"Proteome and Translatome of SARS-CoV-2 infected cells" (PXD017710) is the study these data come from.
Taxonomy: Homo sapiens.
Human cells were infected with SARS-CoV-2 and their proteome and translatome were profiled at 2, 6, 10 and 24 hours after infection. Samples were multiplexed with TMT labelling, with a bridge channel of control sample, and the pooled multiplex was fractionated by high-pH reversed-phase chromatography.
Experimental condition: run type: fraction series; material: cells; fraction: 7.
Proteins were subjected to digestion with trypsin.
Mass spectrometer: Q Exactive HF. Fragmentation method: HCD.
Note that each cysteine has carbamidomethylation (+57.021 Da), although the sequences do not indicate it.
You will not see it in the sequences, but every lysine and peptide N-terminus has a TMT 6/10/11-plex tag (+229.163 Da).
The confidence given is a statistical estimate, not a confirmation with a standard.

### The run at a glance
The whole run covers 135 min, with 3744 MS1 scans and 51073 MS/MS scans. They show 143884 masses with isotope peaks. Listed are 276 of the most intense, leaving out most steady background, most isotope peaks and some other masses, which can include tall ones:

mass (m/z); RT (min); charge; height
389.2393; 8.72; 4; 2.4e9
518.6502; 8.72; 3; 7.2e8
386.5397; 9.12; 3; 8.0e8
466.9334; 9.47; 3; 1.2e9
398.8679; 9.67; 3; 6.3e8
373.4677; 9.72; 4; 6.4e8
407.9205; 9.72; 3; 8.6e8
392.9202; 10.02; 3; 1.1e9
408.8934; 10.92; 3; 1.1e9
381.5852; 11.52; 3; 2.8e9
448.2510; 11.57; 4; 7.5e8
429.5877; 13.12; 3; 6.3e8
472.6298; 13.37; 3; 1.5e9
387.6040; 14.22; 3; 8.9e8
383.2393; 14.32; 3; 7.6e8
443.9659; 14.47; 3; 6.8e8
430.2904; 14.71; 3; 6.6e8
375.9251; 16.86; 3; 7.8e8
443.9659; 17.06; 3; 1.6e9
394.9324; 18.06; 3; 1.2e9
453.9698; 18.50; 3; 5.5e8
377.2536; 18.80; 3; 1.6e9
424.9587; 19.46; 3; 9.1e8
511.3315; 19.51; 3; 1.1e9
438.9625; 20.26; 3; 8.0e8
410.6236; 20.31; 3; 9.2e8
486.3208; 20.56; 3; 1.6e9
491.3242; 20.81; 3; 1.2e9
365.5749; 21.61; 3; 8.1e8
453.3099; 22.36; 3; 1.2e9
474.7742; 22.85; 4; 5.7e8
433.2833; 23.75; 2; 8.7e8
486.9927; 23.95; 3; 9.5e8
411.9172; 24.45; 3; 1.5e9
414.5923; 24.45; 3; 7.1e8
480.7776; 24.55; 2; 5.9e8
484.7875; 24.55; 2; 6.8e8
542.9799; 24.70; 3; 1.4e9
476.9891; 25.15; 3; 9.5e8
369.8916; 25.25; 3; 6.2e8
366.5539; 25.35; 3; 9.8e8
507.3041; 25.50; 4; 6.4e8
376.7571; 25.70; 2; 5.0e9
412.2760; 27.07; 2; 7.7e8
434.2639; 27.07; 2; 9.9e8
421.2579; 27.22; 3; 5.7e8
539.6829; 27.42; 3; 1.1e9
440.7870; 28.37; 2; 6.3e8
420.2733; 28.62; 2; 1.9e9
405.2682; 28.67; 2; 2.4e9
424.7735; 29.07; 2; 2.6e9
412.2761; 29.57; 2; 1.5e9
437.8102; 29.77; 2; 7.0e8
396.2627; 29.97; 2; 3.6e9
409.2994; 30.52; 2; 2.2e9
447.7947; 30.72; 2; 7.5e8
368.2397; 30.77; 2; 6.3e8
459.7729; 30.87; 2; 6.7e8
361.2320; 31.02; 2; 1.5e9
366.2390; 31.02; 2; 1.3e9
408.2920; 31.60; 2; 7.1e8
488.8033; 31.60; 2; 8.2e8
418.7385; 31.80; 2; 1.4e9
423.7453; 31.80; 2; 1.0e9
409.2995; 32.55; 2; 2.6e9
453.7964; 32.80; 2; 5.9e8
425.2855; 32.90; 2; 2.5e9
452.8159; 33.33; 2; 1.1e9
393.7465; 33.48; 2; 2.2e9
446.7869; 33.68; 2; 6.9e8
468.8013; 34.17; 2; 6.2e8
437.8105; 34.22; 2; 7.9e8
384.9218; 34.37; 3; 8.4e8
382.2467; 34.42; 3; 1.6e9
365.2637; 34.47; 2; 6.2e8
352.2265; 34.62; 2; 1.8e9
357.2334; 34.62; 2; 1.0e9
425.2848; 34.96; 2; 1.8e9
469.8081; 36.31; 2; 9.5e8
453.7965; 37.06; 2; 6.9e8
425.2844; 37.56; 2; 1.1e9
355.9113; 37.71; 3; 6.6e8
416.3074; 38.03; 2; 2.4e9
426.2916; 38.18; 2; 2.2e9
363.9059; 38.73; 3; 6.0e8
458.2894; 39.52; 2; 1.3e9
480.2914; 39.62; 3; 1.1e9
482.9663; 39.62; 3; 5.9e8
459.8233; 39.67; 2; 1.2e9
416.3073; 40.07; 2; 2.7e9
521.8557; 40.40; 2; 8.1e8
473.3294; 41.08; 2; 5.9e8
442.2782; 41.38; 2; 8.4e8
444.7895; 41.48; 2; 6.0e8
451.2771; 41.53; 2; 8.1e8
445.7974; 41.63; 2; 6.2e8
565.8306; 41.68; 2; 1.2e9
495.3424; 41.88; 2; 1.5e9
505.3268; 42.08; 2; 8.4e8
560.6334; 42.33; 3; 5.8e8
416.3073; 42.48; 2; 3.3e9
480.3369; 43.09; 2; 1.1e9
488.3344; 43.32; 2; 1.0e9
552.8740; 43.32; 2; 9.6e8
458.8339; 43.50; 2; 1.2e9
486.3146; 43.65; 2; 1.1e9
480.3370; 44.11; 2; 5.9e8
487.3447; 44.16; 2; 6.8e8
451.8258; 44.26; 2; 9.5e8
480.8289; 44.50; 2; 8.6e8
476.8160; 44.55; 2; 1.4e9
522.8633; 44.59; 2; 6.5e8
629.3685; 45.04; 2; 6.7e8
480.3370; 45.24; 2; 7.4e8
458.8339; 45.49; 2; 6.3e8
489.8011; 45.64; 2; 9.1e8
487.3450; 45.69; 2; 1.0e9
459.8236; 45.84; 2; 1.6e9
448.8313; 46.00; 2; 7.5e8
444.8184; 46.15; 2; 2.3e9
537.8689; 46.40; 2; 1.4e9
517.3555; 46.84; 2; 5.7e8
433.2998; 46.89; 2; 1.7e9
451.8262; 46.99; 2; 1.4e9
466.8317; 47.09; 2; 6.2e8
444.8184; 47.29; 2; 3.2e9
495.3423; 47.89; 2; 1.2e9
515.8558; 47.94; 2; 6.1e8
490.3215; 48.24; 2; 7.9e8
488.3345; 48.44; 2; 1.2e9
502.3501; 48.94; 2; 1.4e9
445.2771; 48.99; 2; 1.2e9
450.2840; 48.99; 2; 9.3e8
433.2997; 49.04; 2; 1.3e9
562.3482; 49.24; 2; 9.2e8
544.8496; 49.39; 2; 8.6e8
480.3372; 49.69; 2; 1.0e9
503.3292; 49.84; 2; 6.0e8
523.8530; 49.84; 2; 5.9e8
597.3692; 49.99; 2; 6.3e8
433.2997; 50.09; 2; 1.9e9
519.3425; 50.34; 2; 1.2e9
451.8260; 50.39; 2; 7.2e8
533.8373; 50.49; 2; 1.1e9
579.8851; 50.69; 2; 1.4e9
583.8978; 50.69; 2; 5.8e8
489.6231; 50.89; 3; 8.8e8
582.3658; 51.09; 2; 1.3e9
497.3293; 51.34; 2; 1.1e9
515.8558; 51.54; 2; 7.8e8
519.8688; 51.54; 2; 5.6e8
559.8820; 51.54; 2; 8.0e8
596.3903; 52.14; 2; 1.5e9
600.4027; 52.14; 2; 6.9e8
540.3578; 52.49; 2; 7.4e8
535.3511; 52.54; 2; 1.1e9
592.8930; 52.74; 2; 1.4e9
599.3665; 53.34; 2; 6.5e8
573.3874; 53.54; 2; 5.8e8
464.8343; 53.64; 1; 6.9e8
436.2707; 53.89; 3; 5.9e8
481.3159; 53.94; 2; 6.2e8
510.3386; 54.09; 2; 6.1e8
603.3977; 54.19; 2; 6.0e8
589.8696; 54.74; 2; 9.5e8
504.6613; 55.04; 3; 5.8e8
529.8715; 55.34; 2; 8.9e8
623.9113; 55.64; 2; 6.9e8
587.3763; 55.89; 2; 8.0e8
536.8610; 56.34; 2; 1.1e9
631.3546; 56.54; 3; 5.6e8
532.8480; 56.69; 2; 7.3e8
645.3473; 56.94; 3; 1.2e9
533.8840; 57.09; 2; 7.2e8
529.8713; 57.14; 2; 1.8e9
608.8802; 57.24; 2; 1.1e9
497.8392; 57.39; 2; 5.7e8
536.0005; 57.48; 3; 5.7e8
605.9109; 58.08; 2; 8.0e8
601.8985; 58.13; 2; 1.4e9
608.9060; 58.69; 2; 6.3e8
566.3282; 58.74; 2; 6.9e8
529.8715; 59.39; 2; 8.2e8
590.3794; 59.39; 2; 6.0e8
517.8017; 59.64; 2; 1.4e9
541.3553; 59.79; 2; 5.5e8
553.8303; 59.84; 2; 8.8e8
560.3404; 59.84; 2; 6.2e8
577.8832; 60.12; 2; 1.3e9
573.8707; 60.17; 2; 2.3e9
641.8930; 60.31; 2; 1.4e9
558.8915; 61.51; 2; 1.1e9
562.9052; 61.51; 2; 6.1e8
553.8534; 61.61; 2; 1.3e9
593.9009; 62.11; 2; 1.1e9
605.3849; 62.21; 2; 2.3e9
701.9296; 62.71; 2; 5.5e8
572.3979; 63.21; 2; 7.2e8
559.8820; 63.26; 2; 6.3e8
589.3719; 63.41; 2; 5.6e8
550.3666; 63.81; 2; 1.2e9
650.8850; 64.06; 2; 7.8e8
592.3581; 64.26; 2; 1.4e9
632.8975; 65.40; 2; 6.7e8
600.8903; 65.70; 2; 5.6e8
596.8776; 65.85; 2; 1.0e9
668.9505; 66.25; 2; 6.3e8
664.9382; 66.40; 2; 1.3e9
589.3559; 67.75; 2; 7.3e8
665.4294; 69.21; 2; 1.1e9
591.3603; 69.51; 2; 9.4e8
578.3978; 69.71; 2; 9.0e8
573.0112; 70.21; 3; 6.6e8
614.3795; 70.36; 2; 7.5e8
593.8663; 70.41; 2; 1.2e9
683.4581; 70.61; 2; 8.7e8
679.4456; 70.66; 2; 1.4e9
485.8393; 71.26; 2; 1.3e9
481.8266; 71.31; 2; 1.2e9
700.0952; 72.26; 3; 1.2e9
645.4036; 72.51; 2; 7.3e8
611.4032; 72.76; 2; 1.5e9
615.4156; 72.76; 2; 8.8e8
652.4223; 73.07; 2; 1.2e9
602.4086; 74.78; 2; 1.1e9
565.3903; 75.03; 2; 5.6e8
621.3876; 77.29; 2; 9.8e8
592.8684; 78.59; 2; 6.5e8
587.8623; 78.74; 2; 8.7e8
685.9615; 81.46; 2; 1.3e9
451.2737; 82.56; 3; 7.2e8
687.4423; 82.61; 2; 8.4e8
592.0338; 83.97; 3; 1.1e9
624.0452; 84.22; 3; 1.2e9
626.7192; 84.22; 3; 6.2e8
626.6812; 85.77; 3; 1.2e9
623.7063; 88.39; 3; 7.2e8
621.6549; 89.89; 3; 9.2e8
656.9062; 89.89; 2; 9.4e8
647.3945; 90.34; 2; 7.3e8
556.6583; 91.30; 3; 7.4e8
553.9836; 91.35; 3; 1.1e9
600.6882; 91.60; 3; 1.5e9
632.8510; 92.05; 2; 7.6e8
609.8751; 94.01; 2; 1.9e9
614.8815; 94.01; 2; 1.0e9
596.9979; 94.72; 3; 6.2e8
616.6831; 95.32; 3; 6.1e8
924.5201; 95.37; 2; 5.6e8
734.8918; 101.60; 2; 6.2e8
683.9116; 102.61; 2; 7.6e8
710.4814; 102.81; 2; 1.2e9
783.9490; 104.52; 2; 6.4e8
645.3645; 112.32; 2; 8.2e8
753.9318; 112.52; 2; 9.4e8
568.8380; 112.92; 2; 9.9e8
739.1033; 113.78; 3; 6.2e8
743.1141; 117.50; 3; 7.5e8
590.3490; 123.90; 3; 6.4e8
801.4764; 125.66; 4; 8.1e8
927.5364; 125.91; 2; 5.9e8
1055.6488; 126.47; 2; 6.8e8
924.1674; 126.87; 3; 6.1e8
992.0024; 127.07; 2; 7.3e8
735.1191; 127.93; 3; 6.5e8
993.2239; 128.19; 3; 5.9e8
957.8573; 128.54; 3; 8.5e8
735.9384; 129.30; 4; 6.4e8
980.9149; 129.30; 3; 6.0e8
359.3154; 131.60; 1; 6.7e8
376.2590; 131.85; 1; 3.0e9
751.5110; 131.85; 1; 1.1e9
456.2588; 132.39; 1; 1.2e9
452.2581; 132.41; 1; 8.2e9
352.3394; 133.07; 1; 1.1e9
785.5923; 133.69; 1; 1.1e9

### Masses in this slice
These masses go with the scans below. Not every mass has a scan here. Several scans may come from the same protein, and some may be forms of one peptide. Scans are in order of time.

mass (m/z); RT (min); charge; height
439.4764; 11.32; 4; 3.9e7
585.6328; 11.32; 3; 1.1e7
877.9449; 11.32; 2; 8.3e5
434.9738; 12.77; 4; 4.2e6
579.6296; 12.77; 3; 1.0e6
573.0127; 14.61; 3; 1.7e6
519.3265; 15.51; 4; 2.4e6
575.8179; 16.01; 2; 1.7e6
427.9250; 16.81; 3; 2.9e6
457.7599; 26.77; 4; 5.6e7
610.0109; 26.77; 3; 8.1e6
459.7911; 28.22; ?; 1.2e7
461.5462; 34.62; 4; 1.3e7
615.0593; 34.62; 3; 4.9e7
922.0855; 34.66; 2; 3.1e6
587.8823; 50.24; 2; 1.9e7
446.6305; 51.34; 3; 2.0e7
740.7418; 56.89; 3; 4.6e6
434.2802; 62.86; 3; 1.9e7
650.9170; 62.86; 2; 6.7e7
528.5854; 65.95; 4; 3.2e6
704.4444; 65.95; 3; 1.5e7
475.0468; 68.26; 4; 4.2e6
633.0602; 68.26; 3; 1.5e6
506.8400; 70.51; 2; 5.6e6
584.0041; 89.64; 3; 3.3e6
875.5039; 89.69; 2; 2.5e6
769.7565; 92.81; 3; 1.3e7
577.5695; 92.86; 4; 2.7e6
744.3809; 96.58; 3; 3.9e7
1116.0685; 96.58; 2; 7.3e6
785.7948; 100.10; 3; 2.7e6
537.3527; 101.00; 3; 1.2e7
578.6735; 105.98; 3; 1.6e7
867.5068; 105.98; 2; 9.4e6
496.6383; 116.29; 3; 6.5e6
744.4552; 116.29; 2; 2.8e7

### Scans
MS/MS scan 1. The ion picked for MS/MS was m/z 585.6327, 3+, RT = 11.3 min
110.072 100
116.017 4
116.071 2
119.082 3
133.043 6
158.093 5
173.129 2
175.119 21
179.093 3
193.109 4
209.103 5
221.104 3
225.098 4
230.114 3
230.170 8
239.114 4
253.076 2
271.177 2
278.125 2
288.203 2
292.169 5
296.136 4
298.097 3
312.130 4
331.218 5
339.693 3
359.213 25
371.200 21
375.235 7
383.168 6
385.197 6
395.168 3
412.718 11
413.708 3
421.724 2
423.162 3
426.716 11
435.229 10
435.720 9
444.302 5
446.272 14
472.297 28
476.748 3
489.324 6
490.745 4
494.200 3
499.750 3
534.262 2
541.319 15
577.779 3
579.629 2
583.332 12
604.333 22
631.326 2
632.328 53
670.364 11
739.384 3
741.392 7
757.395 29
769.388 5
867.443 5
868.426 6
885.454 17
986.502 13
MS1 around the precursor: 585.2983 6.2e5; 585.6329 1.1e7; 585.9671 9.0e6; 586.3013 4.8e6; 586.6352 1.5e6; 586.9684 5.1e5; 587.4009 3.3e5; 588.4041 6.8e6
Proposed sequence: ELCHTQSSHASLR, 99%
Protein: Ribosome-binding protein 1 (RRBP1, Q9P2E9)
Peak labels:
- 110.07: immonium H
- 632.33: b3
- 757.40: y7
- 472.30: b2
- 359.21: b1
- 604.33: a3
- 175.12: y1
- 885.45: y8
- 446.27: y4
- 986.50: y9
- 583.33: y5
- 670.36: y6
- 426.72: b5-H2O²⁺
- 435.72: b5²⁺
- 230.17: intact tag
- 741.39: a4
- 375.24: y3
- 383.17: internal-SSHA
- 385.20: b4²⁺
- 868.43: y8-NH3
- 133.04: immonium C(cam)
- 331.22: a1
- 292.17: y5²⁺
- 209.10: internal-HA
- 769.39: b4
- 444.30: a2
- 158.09: y1-NH3
- 867.44: y8-H2O
- 490.75: b6-H2O²⁺
- 296.14: internal-SHA
- 225.10: internal-SH
- 312.13: internal-SSH
- 239.11: internal-HT
- 298.10: internal-CH
- 739.38: y7-H2O
- 230.11: internal-TQ
- 577.78: b8-H2O²⁺
- 499.75: b6²⁺
- 221.10: internal-HT-H2O
- 579.63: p-H2O³⁺
- 534.26: b7-H2O²⁺
- 271.18: y2-NH3
- 288.20: y2
- 278.13: internal-SHA-H2O

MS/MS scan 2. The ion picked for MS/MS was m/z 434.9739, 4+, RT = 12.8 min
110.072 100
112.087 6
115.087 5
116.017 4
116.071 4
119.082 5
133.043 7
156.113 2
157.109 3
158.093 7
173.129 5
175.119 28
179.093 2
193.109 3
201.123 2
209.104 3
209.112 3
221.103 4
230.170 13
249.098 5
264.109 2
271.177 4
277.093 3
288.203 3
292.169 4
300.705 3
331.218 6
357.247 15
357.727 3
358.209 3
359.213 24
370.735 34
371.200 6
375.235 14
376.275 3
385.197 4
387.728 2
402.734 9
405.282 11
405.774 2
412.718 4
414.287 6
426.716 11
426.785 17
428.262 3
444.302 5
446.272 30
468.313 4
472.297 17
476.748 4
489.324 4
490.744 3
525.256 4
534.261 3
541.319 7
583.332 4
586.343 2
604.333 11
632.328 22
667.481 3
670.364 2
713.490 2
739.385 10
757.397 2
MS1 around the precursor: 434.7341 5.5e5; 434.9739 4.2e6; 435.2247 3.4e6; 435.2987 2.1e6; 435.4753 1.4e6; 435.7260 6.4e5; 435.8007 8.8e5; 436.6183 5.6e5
Compared with scan 1, the neutral mass is about 18.01 Da lighter. The peaks in common include that scan's y1, y2, y3, y4, y5, y5²⁺, y6 and y7. Shifted by that mass, divided by the ion's charge: that scan's b5²⁺ to 426.72, b6²⁺ to 490.74.
Proposed sequence: ELCHT(-h2o)QSSHASLR, 85%
Protein: Ribosome-binding protein 1 (RRBP1, Q9P2E9)
Peak labels:
- 110.07: immonium H
- 446.27: y4
- 175.12: y1
- 359.21: b1
- 632.33: b3
- 472.30: b2
- 375.24: y3
- 230.17: intact tag
- 426.72: b5²⁺
- 604.33: a3
- 739.39: y7-H2O
- 133.04: immonium C(cam)
- 158.09: y1-NH3
- 331.22: a1
- 112.09: immonium R-NH3
- 173.13: internal-SL-CO
- 444.30: a2
- 525.26: b7-H2O²⁺
- 271.18: y2-NH3
- 385.20: b4²⁺
- 221.10: internal-HT(-h2o)
- 292.17: y5²⁺
- 583.33: y5
- 157.11: y1-H2O
- 209.10: internal-HA
- 288.20: y2
- 490.74: b6²⁺
- 534.26: b7²⁺
- 428.26: y4-H2O
- 358.21: y3-NH3
- 193.11: internal-HT(-h2o)-CO
- 670.36: y6
- 757.40: y7
- 201.12: internal-SL

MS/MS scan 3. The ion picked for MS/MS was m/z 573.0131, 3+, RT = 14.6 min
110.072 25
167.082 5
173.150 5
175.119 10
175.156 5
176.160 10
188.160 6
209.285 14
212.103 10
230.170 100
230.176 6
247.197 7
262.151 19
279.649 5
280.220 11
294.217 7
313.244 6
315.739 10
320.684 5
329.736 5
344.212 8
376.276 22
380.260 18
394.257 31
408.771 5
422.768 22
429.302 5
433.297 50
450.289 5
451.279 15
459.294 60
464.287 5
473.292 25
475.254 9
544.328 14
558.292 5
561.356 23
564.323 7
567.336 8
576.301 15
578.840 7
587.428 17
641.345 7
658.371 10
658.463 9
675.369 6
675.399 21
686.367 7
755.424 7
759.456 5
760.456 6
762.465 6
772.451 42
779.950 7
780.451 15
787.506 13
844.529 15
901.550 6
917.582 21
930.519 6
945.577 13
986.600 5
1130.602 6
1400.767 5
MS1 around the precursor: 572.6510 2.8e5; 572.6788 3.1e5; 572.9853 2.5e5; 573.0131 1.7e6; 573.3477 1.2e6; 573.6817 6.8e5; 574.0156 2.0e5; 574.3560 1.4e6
Proposed sequence: KAEGTPNQGK, 99%
Protein: Ribosome-binding protein 1 (RRBP1, Q9P2E9)
Peak labels:
- 230.17: intact tag
- 433.30: y2
- 772.45: y5
- 394.26: b3²⁺
- 473.29: b5²⁺
- 561.36: y3
- 376.28: y1
- 422.77: b4²⁺
- 917.58: a5
- 675.40: y4
- 587.43: b1
- 844.53: b4
- 544.33: y3-NH3
- 787.51: b3
- 945.58: b5
- 212.10: internal-PN
- 658.37: y4-NH3
- 658.46: b2
- 567.34: p-NH3³⁺
- 755.42: y5-NH3
- 578.84: b7²⁺
- 294.22: b1²⁺
- 1130.60: y9
- 930.52: y7
- 464.29: b5-H2O²⁺
- 329.74: b2²⁺

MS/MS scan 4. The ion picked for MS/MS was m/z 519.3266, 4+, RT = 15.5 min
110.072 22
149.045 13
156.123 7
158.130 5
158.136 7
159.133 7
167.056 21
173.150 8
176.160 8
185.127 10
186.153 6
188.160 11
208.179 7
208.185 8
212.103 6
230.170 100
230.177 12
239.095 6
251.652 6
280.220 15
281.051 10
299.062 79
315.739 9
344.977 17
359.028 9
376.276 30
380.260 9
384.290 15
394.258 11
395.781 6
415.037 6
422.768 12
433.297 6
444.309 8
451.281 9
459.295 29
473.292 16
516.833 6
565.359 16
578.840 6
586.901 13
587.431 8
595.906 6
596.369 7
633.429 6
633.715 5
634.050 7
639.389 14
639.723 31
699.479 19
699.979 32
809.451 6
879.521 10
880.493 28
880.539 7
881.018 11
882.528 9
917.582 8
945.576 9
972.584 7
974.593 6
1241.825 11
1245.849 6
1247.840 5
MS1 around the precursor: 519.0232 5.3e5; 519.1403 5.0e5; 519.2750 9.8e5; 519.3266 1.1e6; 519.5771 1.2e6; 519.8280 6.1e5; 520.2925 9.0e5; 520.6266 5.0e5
Compared with scan 3, this peptide measures about 357.26 Da heavier. Shared peaks include that scan's b1, b3²⁺, b4²⁺, b5, b5²⁺, b7²⁺ and y1.
Proposed sequence: KAEGTPNQGKK, 90%
Protein: Ribosome-binding protein 1 (RRBP1, Q9P2E9)
Peak labels:
- 230.17: intact tag
- 376.28: y1
- 565.36: y6²⁺
- 473.29: b5²⁺
- 422.77: b4²⁺
- 394.26: b3²⁺
- 945.58: b5
- 917.58: a5
- 587.43: b1
- 516.83: y5²⁺
- 578.84: b7²⁺
- 395.78: y3²⁺

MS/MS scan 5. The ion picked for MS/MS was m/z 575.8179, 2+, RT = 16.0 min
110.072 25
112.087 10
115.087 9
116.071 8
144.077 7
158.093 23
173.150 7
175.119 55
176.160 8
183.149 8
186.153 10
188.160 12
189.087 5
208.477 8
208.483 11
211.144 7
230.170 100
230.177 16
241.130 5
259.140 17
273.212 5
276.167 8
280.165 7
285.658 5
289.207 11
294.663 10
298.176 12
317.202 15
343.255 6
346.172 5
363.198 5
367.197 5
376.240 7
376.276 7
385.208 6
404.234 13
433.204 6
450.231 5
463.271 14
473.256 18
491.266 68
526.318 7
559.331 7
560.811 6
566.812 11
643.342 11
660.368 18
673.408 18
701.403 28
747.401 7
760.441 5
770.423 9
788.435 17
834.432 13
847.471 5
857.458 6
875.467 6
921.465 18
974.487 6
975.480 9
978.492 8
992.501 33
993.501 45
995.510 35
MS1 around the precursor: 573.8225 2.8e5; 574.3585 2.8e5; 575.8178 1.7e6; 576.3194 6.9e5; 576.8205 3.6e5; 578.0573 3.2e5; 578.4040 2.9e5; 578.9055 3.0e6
Proposed sequence: SSSPLSSTR, 99%
Protein: Endonuclease domain-containing 1 protein (ENDOD1, O94919)
Peak labels:
- 230.17: intact tag
- 491.27: b3
- 175.12: y1
- 701.40: b5
- 158.09: y1-NH3
- 673.41: a5
- 660.37: y6
- 473.26: b3-H2O
- 788.44: b6
- 259.14: y2-NH3
- 317.20: b1
- 463.27: a3
- 834.43: y8
- 404.23: b2
- 298.18: internal-SPL
- 289.21: a1
- 566.81: p-H2O²⁺
- 643.34: y6-NH3
- 112.09: immonium R-NH3
- 770.42: b6-H2O
- 276.17: y2
- 183.15: internal-PL-CO
- 211.14: internal-PL
- 376.24: a2
- 280.17: internal-SPL-H2O
- 747.40: y7
- 857.46: b7-H2O
- 875.47: b7
- 433.20: y4-NH3
- 385.21: internal-SSPL
- 760.44: a6
- 450.23: y4
- 847.47: a7
- 189.09: internal-ST
- 346.17: y3-NH3
- 363.20: y3

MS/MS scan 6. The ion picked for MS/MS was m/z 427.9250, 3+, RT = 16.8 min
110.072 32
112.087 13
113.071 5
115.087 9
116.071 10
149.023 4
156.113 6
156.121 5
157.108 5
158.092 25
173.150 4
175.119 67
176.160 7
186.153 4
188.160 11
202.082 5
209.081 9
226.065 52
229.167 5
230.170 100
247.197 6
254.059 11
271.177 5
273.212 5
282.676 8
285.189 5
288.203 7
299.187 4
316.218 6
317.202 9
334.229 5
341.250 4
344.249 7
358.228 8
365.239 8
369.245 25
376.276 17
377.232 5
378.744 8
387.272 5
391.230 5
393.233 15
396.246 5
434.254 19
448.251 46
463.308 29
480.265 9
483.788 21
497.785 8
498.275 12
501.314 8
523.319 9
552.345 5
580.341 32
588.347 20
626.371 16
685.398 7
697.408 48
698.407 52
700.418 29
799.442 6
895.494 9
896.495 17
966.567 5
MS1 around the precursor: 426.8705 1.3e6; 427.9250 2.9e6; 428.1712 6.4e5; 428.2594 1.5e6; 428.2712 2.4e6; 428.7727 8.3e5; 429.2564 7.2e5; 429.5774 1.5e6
Proposed sequence: RPGGPSNVLR, 99%
Protein: Vacuolar protein sorting-associated protein 53 homolog (VPS53, Q5VIR6)
Peak labels:
- 230.17: intact tag
- 175.12: y1
- 448.25: b7²⁺
- 580.34: b4-NH3
- 158.09: y1-NH3
- 588.35: y5
- 896.50: y9
- 112.09: immonium R-NH3
- 895.49: b7
- 523.32: b3-NH3
- 501.31: y4
- 497.79: b8²⁺
- 685.40: y6
- 288.20: y2
- 799.44: y8
- 391.23: b6²⁺
- 387.27: y3
- 271.18: y2-NH3
- 157.11: y1-H2O
- 299.19: b4²⁺

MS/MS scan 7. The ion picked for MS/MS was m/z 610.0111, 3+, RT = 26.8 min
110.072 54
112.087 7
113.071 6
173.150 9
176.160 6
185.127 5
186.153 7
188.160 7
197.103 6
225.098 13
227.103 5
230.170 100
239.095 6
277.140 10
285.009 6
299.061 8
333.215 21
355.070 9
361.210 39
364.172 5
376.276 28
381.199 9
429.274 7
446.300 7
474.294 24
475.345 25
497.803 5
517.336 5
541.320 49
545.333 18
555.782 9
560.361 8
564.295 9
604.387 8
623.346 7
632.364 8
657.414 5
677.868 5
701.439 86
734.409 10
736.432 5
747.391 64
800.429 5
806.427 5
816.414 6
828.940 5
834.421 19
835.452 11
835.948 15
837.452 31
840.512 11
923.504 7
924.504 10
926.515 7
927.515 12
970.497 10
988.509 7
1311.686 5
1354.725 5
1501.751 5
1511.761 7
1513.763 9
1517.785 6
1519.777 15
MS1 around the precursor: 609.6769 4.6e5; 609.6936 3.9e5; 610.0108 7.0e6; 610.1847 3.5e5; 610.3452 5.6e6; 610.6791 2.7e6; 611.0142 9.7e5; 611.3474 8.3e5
Proposed sequence: MIASDSHRPEVK, 99%
Protein: Bcl-2-associated transcription factor 1 (BCLAF1, Q9NYF8)
Peak labels:
- 230.17: intact tag
- 701.44: y4
- 747.39: b5
- 110.07: immonium H
- 541.32: y7²⁺
- 361.21: b1
- 376.28: y1
- 475.35: y2
- 474.29: b2
- 333.22: a1
- 834.42: b6
- 545.33: b3
- 225.10: internal-SH
- 840.51: y5-NH3
- 734.41: y11²⁺
- 381.20: internal-SHR
- 555.78: b8-NH3²⁺
- 564.30: b8²⁺
- 632.36: b4
- 604.39: y3
- 112.09: immonium R-NH3
- 429.27: y5²⁺
- 446.30: a2
- 816.41: b6-H2O
- 197.10: internal-SH-CO
- 497.80: y6²⁺
- 1354.73: y10
- 806.43: a6
- 227.10: internal-PE
- 185.13: internal-IA
- 677.87: y10²⁺
- 517.34: a3

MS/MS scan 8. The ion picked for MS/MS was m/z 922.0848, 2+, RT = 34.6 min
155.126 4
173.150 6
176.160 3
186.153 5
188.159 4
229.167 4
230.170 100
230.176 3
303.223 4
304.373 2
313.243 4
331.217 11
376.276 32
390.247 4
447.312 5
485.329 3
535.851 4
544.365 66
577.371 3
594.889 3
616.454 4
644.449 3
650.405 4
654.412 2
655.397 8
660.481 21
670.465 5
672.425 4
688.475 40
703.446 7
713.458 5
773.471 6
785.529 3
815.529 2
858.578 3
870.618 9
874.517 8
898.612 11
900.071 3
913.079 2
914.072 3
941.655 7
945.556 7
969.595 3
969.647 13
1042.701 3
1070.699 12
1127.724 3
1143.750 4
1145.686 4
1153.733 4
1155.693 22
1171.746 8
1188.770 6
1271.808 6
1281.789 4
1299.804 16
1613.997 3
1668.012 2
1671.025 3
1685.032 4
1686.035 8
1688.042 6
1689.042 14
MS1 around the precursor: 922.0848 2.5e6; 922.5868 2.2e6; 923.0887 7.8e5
Proposed sequence: TKPLATTQPAK, 99%
Protein: Microtubule-associated protein 4 (MAP4, P27816)
Peak labels:
- 230.17: intact tag
- 544.37: y3
- 688.48: b2
- 376.28: y1
- 1155.69: y9
- 660.48: a2
- 1299.80: b8
- 969.65: b5
- 1070.70: b6
- 331.22: b1
- 898.61: b4
- 870.62: a4
- 655.40: y4-NH3
- 874.52: y6
- 1171.75: b7
- 945.56: y7
- 941.66: a5
- 1271.81: a8
- 773.47: y5
- 447.31: y2
- 670.47: b2-H2O
- 1153.73: b7-H2O
- 1143.75: a7
- 1281.79: b8-H2O
- 303.22: a1
- 650.41: b8²⁺
- 535.85: b6²⁺
- 672.43: y4
- 785.53: b3
- 577.37: b7-H2O²⁺
- 485.33: b5²⁺
- 1042.70: a6
- 654.41: y4-H2O
- 913.08: p-H2O²⁺

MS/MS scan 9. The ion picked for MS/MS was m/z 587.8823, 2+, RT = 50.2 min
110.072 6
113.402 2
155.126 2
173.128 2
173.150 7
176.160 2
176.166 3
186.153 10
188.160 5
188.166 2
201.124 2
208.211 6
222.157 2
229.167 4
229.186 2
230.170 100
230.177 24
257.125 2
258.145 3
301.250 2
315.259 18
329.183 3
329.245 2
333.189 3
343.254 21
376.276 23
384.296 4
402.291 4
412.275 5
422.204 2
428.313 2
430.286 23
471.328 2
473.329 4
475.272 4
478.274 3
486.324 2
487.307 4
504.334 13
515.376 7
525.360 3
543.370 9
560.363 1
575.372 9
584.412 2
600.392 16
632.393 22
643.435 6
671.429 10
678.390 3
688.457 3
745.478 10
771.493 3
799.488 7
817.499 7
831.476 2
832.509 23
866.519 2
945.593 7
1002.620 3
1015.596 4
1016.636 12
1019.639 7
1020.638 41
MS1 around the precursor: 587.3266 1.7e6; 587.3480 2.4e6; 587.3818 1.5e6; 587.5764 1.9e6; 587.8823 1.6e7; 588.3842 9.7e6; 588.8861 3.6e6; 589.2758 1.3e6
Proposed sequence: LSLGAQK, 99%
Protein: SH2 domain-containing protein 4A (SH2D4A, Q9H788)
Peak labels:
- 230.17: intact tag
- 832.51: y6
- 430.29: b2
- 376.28: y1
- 632.39: y4
- 343.25: b1
- 315.26: a1
- 600.39: b4
- 504.33: y2
- 745.48: y5
- 671.43: b5
- 575.37: y3
- 543.37: b3
- 515.38: a3
- 799.49: b6
- 643.44: a5
- 412.28: b2-H2O
- 487.31: y2-NH3
- 402.29: a2
- 525.36: b3-H2O
- 771.49: a6
- 258.15: internal-SLG
- 329.18: internal-SLGA
- 257.13: internal-GAQ
- 201.12: internal-SL
- 173.13: internal-SL-CO
- 486.32: y2-H2O

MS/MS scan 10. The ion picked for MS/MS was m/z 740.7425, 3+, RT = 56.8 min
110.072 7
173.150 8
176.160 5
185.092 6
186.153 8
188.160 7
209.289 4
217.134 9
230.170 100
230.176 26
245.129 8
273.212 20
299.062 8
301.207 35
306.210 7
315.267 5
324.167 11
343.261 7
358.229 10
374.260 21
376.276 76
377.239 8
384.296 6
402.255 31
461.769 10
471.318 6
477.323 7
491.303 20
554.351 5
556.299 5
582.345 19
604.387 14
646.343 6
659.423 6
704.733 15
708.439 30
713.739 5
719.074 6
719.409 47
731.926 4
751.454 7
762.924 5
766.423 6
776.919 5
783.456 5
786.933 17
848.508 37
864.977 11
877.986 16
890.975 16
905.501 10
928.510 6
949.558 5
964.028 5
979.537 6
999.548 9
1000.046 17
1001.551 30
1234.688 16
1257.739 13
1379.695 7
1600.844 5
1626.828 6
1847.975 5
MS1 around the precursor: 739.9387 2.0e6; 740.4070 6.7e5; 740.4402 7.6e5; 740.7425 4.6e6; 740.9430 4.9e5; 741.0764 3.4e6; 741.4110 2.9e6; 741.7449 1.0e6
Proposed sequence: ATPM(ox)PSRPSTTPFIDK, 99%
Protein: Microtubule-associated protein 4 (MAP4, P27816)
Peak labels:
- 230.17: intact tag
- 376.28: y1
- 719.41: p-CH4SO³⁺
- 848.51: y5
- 301.21: b1
- 402.26: b2
- 374.26: a2
- 491.30: y2
- 273.21: a1
- 582.35: b4-CH4SO
- 1234.69: y9
- 604.39: y3
- 751.45: y4
- 646.34: b4
- 471.32: a3
- 949.56: y6

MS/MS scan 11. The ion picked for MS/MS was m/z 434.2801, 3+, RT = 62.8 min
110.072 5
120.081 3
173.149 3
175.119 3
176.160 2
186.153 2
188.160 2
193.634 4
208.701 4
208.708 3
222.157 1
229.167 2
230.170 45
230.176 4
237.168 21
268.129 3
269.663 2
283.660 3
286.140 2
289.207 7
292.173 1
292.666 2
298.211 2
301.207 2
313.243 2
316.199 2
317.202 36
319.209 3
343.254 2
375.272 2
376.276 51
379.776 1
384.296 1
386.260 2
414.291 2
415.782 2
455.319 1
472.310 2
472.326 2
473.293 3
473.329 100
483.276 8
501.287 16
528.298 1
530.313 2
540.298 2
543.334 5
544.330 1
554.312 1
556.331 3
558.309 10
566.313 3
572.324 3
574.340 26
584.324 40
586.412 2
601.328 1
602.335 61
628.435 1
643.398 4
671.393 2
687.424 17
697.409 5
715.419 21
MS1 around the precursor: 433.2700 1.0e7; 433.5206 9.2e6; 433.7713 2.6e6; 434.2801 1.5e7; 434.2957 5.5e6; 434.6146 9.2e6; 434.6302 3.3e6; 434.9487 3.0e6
Proposed sequence: SPSTLLPK, 99%
Protein: Microtubule-associated protein 4 (MAP4, P27816)
Peak labels:
- 473.33: y2
- 602.34: b4
- 376.28: y1
- 230.17: intact tag
- 584.32: b4-H2O
- 317.20: b1
- 574.34: a4
- 715.42: b5
- 237.17: y2²⁺
- 687.42: a5
- 501.29: b3
- 483.28: b3-H2O
- 289.21: a1
- 697.41: b5-H2O
- 268.13: internal-PST-H2O
- 473.29: a3
- 586.41: y3
- 386.26: a2
- 286.14: internal-PST
- 455.32: y2-H2O

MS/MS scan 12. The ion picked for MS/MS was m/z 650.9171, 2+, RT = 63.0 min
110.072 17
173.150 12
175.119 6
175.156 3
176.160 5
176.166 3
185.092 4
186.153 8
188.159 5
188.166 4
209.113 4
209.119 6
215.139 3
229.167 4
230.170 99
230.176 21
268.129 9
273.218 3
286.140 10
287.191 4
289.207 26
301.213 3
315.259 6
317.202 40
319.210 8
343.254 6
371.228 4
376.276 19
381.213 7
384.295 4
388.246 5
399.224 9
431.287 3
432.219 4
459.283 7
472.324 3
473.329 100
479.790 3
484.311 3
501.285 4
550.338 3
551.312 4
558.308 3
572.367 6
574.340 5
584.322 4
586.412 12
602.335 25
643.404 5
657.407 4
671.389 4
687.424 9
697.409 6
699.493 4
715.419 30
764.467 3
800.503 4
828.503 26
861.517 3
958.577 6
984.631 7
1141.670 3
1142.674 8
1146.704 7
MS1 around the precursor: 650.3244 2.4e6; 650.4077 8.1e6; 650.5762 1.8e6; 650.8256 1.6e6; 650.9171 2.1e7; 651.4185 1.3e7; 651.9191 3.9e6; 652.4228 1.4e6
Same neutral mass as scan 11, at another charge and at about the same time. Shared peaks include scan 11's b1, b3, b4, b5, y1, y2 and y3.
Proposed sequence: SPSTLLPK, 99%
Protein: Microtubule-associated protein 4 (MAP4, P27816)
Peak labels:
- 473.33: y2
- 230.17: intact tag
- 317.20: b1
- 715.42: b5
- 828.50: b6
- 289.21: a1
- 602.34: b4
- 376.28: y1
- 586.41: y3
- 286.14: internal-PST
- 399.22: internal-PSTL
- 687.42: a5
- 268.13: internal-PST-H2O
- 984.63: y7
- 697.41: b5-H2O
- 574.34: a4
- 584.32: b4-H2O
- 501.29: b3
- 185.09: internal-PS
- 800.50: a6
- 699.49: y4
- 215.14: internal-TL

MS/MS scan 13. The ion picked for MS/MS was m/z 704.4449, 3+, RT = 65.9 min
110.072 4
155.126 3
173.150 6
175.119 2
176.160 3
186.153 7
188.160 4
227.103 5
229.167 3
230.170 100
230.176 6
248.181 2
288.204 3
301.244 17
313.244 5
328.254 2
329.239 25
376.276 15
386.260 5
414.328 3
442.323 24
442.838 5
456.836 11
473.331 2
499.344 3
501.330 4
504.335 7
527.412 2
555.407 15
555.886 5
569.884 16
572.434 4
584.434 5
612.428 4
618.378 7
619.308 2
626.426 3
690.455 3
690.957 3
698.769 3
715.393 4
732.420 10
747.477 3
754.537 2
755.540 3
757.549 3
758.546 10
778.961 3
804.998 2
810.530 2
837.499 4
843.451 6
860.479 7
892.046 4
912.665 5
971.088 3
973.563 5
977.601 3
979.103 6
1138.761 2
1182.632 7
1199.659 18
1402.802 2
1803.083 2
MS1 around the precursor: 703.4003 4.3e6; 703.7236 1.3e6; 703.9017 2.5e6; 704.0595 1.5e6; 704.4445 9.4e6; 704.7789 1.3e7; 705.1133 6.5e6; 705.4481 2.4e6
Proposed sequence: VLIKPEIQNNQK, 99%
Protein: Pleckstrin homology domain-containing family A member 5 (PLEKHA5, Q9HAU0)
Peak labels:
- 230.17: intact tag
- 329.24: b1
- 442.32: b2
- 1199.66: y8
- 301.24: a1
- 569.88: b6²⁺
- 376.28: y1
- 555.41: b3
- 456.84: b4²⁺
- 732.42: y4
- 618.38: y3
- 1182.63: y8-NH3
- 860.48: y5
- 504.34: y2
- 843.45: y5-NH3
- 912.67: b4
- 973.56: y6
- 227.10: internal-PE
- 584.43: internal-LIK
- 892.05: y11²⁺
- 715.39: y4-NH3
- 626.43: b7²⁺
- 747.48: b9²⁺
- 778.96: y9²⁺
- 690.96: b8²⁺ iso1
- 690.46: b8²⁺
- 414.33: a2
- 698.77: p-NH3³⁺
- 527.41: a3
- 1138.76: b6

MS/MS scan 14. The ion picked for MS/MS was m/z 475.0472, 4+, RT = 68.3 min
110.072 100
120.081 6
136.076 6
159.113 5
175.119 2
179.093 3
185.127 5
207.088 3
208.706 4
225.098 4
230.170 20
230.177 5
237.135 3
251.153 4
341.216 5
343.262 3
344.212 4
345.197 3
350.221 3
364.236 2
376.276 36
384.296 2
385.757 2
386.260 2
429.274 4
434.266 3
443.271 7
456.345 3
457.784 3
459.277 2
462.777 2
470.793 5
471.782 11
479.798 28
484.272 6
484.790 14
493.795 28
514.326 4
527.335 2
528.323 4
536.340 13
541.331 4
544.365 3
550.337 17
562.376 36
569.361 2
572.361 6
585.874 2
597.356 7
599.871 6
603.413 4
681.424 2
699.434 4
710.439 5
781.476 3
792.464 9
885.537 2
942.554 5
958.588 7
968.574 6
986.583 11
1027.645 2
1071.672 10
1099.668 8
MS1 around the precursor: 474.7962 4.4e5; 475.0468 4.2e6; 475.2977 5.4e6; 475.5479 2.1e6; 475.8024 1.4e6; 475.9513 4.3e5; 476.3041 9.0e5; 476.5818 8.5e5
Proposed sequence: DRLLASTLVHSVK, 99%
Protein: Bcl-2-associated transcription factor 1 (BCLAF1, Q9NYF8)
Peak labels:
- 110.07: immonium H
- 562.38: y3
- 376.28: y1
- 493.80: b7²⁺
- 230.17: intact tag
- 550.34: b8²⁺
- 484.79: b7-H2O²⁺
- 986.58: b7
- 1071.67: a8
- 1099.67: b8
- 443.27: b6²⁺
- 958.59: a7
- 597.36: b3-NH3
- 599.87: b9²⁺
- 484.27: b2-NH3
- 968.57: b7-H2O
- 341.22: y4-H2O²⁺
- 470.79: p-NH3⁴⁺
- 710.44: b4-NH3
- 185.13: internal-LA
- 225.10: internal-HS
- 541.33: b8-H2O²⁺
- 699.43: y4
- 251.15: b2²⁺
- 345.20: b1
- 434.27: b6-H2O²⁺
- 781.48: b5-NH3
- 544.37: y3-H2O
- 237.14: internal-VH
- 350.22: y4²⁺
- 207.09: internal-HS-H2O
- 681.42: y4-H2O
- 364.24: b4²⁺
- 885.54: b6

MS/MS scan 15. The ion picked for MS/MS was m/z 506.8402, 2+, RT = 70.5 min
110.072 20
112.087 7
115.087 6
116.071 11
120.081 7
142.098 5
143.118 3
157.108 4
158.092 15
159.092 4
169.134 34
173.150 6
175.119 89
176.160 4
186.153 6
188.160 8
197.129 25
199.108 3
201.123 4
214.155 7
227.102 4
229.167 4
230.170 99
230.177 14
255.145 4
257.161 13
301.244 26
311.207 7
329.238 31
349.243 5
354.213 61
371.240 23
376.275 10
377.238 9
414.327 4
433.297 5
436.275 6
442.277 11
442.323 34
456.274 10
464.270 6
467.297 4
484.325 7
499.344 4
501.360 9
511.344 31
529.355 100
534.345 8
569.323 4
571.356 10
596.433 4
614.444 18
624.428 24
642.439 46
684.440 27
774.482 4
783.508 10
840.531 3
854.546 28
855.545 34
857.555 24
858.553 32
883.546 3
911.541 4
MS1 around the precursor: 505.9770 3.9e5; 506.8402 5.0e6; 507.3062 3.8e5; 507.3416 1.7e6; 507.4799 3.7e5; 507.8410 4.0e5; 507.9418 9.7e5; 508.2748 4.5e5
Proposed sequence: VLSIPVR, 70% / VLSLPVR, 30%
Leucine and isoleucine cannot be told apart here.
Protein: Endonuclease domain-containing 1 protein (ENDOD1, O94919) (or a close relative)
Peak labels under the best match:
- 529.36: b3
- 230.17: intact tag
- 175.12: y1
- 354.21: y3-NH3
- 642.44: b4
- 169.13: internal-PV-CO
- 442.32: b2
- 511.34: b3-H2O
- 329.24: b1
- 684.44: y6
- 301.24: a1
- 197.13: internal-PV
- 624.43: b4-H2O
- 371.24: y3
- 614.44: a4
- 158.09: y1-NH3
- 257.16: y2-NH3
- 571.36: y5
- 501.36: a3
- 112.09: immonium R-NH3
- 484.33: y4
- 467.30: y4-NH3
- 157.11: y1-H2O
- 201.12: internal-LS
- 414.33: a2

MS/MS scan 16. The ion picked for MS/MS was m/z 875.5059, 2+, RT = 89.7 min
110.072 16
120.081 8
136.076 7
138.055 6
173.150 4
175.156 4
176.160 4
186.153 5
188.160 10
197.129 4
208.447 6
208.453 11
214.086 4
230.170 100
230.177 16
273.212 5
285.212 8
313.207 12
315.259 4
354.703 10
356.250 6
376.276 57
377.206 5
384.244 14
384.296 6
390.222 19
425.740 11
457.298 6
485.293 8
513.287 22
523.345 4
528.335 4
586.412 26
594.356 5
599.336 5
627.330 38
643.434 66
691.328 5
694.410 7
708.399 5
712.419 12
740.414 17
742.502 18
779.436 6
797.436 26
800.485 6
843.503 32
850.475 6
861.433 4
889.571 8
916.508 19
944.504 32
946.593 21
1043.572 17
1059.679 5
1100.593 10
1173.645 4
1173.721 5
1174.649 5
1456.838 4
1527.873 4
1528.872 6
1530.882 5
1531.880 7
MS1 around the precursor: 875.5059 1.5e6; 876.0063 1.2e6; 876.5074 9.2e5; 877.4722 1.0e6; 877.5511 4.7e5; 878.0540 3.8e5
Proposed sequence: M(ox)AENLGFVGPLK, 99%
Protein: Succinate--CoA ligase [GDP-forming] subunit beta, mitochondrial (SUCLG2, Q96I99)
Peak labels:
- 230.17: intact tag
- 643.43: y4
- 376.28: y1
- 627.33: b4-CH4SO
- 843.50: p-CH4SO²⁺
- 944.50: b7-CH4SO
- 797.44: b6-CH4SO
- 586.41: y3
- 513.29: b3-CH4SO
- 946.59: y7
- 742.50: y5
- 740.41: b5-CH4SO
- 1043.57: b8-CH4SO
- 384.24: b2-CH4SO
- 1100.59: b9-CH4SO
- 889.57: y6
- 120.08: immonium F
- 377.21: b1
- 691.33: b4
- 1059.68: y8
- 1173.72: y9
- 861.43: b6

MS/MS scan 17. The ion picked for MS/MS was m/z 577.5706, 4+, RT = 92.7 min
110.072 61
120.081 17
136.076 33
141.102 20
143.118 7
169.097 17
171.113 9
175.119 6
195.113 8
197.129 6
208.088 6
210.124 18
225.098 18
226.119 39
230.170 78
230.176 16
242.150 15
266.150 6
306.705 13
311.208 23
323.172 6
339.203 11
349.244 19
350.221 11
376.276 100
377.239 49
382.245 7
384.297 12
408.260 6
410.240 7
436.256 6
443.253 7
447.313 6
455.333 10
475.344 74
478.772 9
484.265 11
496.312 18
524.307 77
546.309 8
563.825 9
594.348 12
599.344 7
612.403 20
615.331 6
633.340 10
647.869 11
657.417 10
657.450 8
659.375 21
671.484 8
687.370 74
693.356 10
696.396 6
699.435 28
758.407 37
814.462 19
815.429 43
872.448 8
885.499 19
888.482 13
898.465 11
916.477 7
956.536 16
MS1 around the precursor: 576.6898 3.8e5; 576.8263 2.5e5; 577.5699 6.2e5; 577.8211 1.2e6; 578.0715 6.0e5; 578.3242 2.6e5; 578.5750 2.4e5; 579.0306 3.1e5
Proposed sequence: FFYAGTPPAGLAADSHVK, 99%
Protein: Endonuclease domain-containing 1 protein (ENDOD1, O94919)
Peak labels:
- 376.28: y1
- 230.17: intact tag
- 524.31: b2
- 687.37: b3
- 475.34: y2
- 110.07: immonium H
- 377.24: b1
- 815.43: b5
- 226.12: internal-PAG
- 758.41: b4
- 136.08: immonium Y
- 699.44: y4
- 659.38: a3
- 612.40: y3
- 141.10: internal-PA-CO
- 885.50: y6
- 349.24: a1
- 814.46: y5
- 225.10: internal-SH
- 496.31: a2
- 120.08: immonium F
- 169.10: internal-PA
- 956.54: y7
- 242.15: internal-AGL
- 306.71: y3²⁺
- 888.48: a6
- 898.47: b6-H2O
- 339.20: internal-PAGL
- 350.22: y4²⁺
- 647.87: y11²⁺
- 478.77: y7²⁺
- 563.83: y9²⁺
- 171.11: internal-GL
- 195.11: internal-PP
- 143.12: internal-GL-CO
- 916.48: b6
- 410.24: internal-PAGLA
- 599.34: y10²⁺
- 443.25: y6²⁺
- 436.26: internal-PPAGL
- 323.17: internal-PPAG
- 696.40: y12²⁺
- 266.15: internal-PPA

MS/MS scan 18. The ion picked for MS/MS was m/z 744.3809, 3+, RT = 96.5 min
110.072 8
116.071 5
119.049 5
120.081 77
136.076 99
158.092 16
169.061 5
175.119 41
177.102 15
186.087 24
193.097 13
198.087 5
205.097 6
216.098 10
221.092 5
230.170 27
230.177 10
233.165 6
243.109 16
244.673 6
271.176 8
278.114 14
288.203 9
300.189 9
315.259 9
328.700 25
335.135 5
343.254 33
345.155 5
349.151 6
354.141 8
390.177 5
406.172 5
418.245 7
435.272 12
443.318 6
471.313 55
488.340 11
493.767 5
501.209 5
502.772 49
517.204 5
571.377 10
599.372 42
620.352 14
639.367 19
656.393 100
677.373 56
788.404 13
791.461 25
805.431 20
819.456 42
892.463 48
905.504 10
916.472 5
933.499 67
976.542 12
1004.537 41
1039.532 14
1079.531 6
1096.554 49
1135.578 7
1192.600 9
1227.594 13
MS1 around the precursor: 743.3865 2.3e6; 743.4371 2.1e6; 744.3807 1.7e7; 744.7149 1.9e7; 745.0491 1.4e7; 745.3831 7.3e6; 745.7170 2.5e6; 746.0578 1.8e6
Proposed sequence: LQQGYNAMGFSQGGQFLR, 99%
Protein: Palmitoyl-protein thioesterase 1 (PPT1, P50897)
Peak labels:
- 656.39: b4
- 136.08: immonium Y
- 120.08: immonium F
- 933.50: b6
- 677.37: y6
- 471.31: b2
- 1096.55: y10
- 892.46: y8
- 819.46: b5
- 599.37: b3
- 175.12: y1
- 1004.54: b7
- 343.25: b1
- 230.17: intact tag
- 791.46: a5
- 186.09: internal-QG
- 805.43: y7
- 639.37: b4-NH3
- 243.11: internal-QGG
- 158.09: y1-NH3
- 177.10: internal-GF-CO
- 620.35: y5
- 1039.53: y9
- 278.11: internal-YN
- 788.40: y7-NH3
- 193.10: internal-GY-CO
- 1227.59: y11
- 976.54: a7
- 435.27: y3
- 571.38: a3
- 216.10: internal-SQ
- 905.50: a6
- 315.26: a1
- 288.20: y2
- 1192.60: b9
- 271.18: y2-NH3
- 1135.58: b8
- 418.25: y3-NH3
- 443.32: a2
- 1079.53: y10-NH3
- 205.10: internal-GF
- 349.15: internal-QGY
- 916.47: b6-NH3
- 390.18: internal-GGQF
- 335.14: internal-GYN
- 221.09: internal-GY
- 198.09: internal-SQ-H2O
- 406.17: internal-GYNA

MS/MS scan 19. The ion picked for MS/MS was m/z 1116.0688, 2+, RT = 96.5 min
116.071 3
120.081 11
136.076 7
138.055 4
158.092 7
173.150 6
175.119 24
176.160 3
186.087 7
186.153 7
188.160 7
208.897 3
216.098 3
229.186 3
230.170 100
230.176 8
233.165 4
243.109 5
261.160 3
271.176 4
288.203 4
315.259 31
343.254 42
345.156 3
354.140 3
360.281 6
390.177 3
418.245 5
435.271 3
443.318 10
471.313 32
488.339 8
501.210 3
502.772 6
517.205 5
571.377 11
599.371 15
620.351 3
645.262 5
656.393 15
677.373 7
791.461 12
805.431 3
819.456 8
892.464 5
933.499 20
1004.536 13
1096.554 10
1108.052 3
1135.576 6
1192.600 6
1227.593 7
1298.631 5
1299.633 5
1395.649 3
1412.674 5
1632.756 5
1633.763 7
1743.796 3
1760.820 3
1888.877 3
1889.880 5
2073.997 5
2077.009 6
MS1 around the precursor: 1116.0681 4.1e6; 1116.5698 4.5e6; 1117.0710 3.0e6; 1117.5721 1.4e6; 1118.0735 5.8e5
The same neutral mass as scan 18, at another charge and at about the same time. Shared peaks include scan 18's y2, y3, y5, y6, y7, y8, y10 and y11.
Proposed sequence: LQQGYNAMGFSQGGQFLR, 99%
Protein: Palmitoyl-protein thioesterase 1 (PPT1, P50897)
Peak labels:
- 230.17: intact tag
- 343.25: b1
- 471.31: b2
- 315.26: a1
- 175.12: y1
- 933.50: b6
- 656.39: b4
- 599.37: b3
- 1004.54: b7
- 791.46: a5
- 120.08: immonium F
- 571.38: a3
- 1096.55: y10
- 443.32: a2
- 819.46: b5
- 136.08: immonium Y
- 1227.59: y11
- 1633.76: y15 iso1
- 186.09: internal-QG
- 158.09: y1-NH3
- 677.37: y6
- 1192.60: b9
- 1135.58: b8
- 243.11: internal-QGG
- 1412.67: y13
- 1299.63: y12 iso1
- 1298.63: y12
- 1632.76: y15
- 892.46: y8
- 1889.88: y17 iso1
- 418.25: y3-NH3
- 271.18: y2-NH3
- 233.17: internal-FL-CO
- 288.20: y2
- 216.10: internal-SQ
- 261.16: internal-FL
- 620.35: y5
- 1760.82: y16
- 1743.80: y16-NH3
- 1888.88: y17
- 435.27: y3
- 390.18: internal-GGQF
- 1395.65: y13-NH3
- 805.43: y7

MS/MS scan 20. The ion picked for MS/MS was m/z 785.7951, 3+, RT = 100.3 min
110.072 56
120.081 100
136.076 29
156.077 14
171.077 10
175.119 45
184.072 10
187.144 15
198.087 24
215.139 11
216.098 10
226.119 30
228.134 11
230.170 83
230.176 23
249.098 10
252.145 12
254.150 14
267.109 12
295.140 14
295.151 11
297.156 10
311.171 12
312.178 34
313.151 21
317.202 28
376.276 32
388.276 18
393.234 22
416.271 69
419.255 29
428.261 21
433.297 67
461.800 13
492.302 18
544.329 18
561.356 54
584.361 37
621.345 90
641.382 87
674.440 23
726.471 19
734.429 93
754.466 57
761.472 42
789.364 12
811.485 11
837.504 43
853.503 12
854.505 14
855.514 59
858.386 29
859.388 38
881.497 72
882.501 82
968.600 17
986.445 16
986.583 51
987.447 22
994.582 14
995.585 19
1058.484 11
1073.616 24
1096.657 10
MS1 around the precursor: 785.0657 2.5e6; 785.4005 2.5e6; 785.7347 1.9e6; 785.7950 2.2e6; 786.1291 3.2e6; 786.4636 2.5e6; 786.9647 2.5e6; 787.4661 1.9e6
Proposed sequence: SVPAGLTLQSVSPQSLQGK, 99%
Protein: Pleckstrin homology domain-containing family A member 5 (PLEKHA5, Q9HAU0)
Peak labels:
- 641.38: b5
- 230.17: intact tag
- 416.27: b2
- 433.30: y2
- 855.51: b7
- 754.47: b6
- 561.36: y3
- 986.58: y7
- 837.50: b7-H2O
- 761.47: y5
- 584.36: b4
- 376.28: y1
- 226.12: internal-PQ
- 317.20: b1
- 1073.62: y8
- 198.09: internal-QS-H2O
- 674.44: y4
- 313.15: internal-SPQ
- 726.47: a6
- 388.28: a2
- 544.33: y3-NH3
- 968.60: b8
- 187.14: internal-LT-CO
- 295.14: internal-SPQ-H2O
- 215.14: internal-LT
- 1096.66: b9
- 216.10: internal-QS

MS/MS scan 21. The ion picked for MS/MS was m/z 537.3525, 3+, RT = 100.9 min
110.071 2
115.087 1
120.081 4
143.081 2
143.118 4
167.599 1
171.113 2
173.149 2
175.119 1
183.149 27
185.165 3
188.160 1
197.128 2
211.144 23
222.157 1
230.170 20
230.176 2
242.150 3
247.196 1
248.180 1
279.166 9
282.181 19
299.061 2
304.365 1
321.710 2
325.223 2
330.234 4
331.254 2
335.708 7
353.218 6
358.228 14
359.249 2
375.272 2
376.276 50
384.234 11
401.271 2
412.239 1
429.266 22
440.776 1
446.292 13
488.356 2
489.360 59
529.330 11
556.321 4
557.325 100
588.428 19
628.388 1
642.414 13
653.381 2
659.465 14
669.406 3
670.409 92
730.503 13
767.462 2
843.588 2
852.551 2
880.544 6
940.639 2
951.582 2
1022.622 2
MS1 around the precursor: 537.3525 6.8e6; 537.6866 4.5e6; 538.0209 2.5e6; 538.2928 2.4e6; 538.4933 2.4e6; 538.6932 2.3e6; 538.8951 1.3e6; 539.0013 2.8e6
Proposed sequence: QAQIPLAAVIK, 90%
Peak labels:
- 557.33: b3
- 670.41: b4
- 489.36: y2
- 376.28: y1
- 183.15: internal-IP-CO
- 211.14: internal-IP
- 429.27: b2
- 230.17: intact tag
- 282.18: internal-PLA
- 588.43: y3
- 358.23: b1
- 659.47: y4
- 730.50: y5
- 642.41: a4
- 529.33: a3
- 880.54: b6
- 353.22: internal-PLAA
- 143.12: internal-AV-CO
- 330.23: y4²⁺
- 242.15: internal-QI
- 1022.62: b8
- 843.59: y6
- 951.58: b7
- 940.64: y7
- 359.25: y1-NH3
- 143.08: internal-AA
- 767.46: b5
- 852.55: a6
- 401.27: a2
- 171.11: internal-AV
- 653.38: b4-NH3
- 115.09: internal-AA-CO
- 412.24: b2-NH3

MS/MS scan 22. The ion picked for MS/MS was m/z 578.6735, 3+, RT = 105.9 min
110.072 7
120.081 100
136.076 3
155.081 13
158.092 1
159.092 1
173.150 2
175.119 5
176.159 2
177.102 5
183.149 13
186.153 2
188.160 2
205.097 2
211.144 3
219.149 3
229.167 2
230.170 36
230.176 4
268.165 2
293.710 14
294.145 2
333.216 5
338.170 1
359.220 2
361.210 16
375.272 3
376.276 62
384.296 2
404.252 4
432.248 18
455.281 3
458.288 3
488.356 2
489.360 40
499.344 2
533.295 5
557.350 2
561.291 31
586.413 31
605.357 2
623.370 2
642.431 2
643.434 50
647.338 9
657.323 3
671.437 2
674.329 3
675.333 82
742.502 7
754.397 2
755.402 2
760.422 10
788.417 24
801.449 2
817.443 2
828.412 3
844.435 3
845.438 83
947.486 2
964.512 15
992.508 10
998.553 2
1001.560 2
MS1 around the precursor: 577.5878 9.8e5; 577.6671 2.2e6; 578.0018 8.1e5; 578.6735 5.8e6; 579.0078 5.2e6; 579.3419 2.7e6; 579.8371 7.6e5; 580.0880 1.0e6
Relative to scan 16, the neutral mass is about 16.00 Da lighter. Recurring here: scan 16's y1, y3, y4 and y5. Moved by the same mass: scan 16's b1 to 361.21, b4 to 675.33, b6 to 845.44.
Proposed sequence: MAENLGFVGPLK, 99%
Protein: Succinate--CoA ligase [GDP-forming] subunit beta, mitochondrial (SUCLG2, Q96I99)
Peak labels:
- 120.08: immonium F
- 845.44: b6
- 675.33: b4
- 376.28: y1
- 643.43: y4
- 489.36: y2
- 230.17: intact tag
- 586.41: y3
- 561.29: b3
- 788.42: b5
- 432.25: b2
- 361.21: b1
- 964.51: a7
- 293.71: y3²⁺
- 155.08: internal-GP
- 183.15: internal-PL-CO
- 992.51: b7
- 760.42: a5
- 647.34: a4
- 742.50: y5
- 333.22: a1
- 533.30: a3
- 177.10: internal-GF-CO
- 404.25: a2
- 657.32: b4-H2O
- 828.41: b6-NH3
- 211.14: internal-PL
- 205.10: internal-GF
- 817.44: a6
- 268.17: internal-GPL

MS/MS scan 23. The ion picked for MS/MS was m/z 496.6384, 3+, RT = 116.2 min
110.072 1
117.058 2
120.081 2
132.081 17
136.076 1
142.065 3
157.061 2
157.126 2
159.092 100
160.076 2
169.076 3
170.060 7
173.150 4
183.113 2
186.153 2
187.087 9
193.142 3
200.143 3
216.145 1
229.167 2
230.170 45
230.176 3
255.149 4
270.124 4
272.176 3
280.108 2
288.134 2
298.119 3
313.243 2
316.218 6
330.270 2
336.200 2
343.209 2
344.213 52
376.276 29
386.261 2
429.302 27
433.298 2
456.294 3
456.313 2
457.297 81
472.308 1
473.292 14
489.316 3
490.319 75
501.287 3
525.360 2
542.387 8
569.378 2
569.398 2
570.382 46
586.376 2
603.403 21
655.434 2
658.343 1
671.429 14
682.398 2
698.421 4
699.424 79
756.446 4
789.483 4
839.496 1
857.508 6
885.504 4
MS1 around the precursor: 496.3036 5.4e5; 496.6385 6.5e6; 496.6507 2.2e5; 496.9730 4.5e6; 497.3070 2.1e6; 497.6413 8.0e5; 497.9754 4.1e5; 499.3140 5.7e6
Proposed sequence: NLIEWLNK, 99%
Protein: Carboxymethylenebutenolidase homolog (CMBL, Q96DG6)
Peak labels:
- 159.09: immonium W
- 457.30: b2
- 699.42: b4
- 490.32: y2
- 344.21: b1
- 570.38: b3
- 230.17: intact tag
- 376.28: y1
- 429.30: a2
- 603.40: y3
- 473.29: y2-NH3
- 671.43: a4
- 542.39: a3
- 316.22: a1
- 857.51: a5
- 789.48: y4
- 885.50: b5
- 682.40: b4-NH3
- 586.38: y3-NH3
- 472.31: y2-H2O

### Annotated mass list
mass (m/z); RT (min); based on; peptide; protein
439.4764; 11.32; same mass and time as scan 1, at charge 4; ELCHTQSSHASLR; RRBP1
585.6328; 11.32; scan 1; ELCHTQSSHASLR; RRBP1
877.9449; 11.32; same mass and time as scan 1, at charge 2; ELCHTQSSHASLR; RRBP1
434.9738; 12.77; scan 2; ELCHT(-h2o)QSSHASLR; RRBP1
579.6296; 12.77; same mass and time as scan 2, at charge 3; ELCHT(-h2o)QSSHASLR; RRBP1
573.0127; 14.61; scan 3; KAEGTPNQGK; RRBP1
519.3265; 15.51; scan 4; KAEGTPNQGKK; RRBP1
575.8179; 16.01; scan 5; SSSPLSSTR; ENDOD1
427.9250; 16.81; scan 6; RPGGPSNVLR; VPS53
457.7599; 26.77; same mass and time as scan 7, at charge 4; MIASDSHRPEVK; BCLAF1
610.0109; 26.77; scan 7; MIASDSHRPEVK; BCLAF1
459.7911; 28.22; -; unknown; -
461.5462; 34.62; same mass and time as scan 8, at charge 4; TKPLATTQPAK; MAP4
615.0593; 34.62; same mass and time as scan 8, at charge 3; TKPLATTQPAK; MAP4
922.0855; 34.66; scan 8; TKPLATTQPAK; MAP4
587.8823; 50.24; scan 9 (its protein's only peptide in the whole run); LSLGAQK; SH2D4A (rests on one peptide)
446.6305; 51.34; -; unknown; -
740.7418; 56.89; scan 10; ATPM(ox)PSRPSTTPFIDK; MAP4
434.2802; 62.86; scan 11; SPSTLLPK; MAP4
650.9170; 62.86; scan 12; SPSTLLPK; MAP4
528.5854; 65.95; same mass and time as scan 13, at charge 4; VLIKPEIQNNQK; PLEKHA5
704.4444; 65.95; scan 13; VLIKPEIQNNQK; PLEKHA5
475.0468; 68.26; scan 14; DRLLASTLVHSVK; BCLAF1
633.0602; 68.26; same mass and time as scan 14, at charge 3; DRLLASTLVHSVK; BCLAF1
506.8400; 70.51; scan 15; VLSIPVR (I or L uncertain); ENDOD1 (or a close relative)
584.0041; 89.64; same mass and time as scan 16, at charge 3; M(ox)AENLGFVGPLK; SUCLG2
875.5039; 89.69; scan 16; M(ox)AENLGFVGPLK; SUCLG2
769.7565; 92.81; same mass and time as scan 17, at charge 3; FFYAGTPPAGLAADSHVK; ENDOD1
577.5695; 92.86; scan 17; FFYAGTPPAGLAADSHVK; ENDOD1
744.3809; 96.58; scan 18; LQQGYNAMGFSQGGQFLR; PPT1
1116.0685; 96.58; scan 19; LQQGYNAMGFSQGGQFLR; PPT1
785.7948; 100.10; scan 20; SVPAGLTLQSVSPQSLQGK; PLEKHA5
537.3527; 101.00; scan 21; QAQIPLAAVIK; -
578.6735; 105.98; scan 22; MAENLGFVGPLK; SUCLG2
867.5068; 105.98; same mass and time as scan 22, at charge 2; MAENLGFVGPLK; SUCLG2
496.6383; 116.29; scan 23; NLIEWLNK; CMBL
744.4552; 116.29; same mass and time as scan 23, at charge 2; NLIEWLNK; CMBL

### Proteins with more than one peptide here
- Scans 1, 2, 3 and 4: 3 peptides of Ribosome-binding protein 1 (RRBP1, Q9P2E9). These scans cover residues 221-231 and 890-902 of its 1410 residues.
- Scans 5, 15 and 17: 3 peptides of Endonuclease domain-containing 1 protein (ENDOD1, O94919). These scans cover residues 37-54, 301-309 and 426-432 of its 500 residues. 1 of the peptides could also come from a close relative.
- Scans 7 and 14: 2 peptides of Bcl-2-associated transcription factor 1 (BCLAF1, Q9NYF8). These scans cover residues 537-548 and 568-580 of its 920 residues.
- Scans 8, 10, 11 and 12: 3 peptides of Microtubule-associated protein 4 (MAP4, P27816). These scans cover residues 701-711, 825-832 and 891-906 of its 1152 residues.
- Scans 13 and 20: 2 peptides of Pleckstrin homology domain-containing family A member 5 (PLEKHA5, Q9HAU0). These scans cover residues 298-309 and 596-614 of its 1116 residues.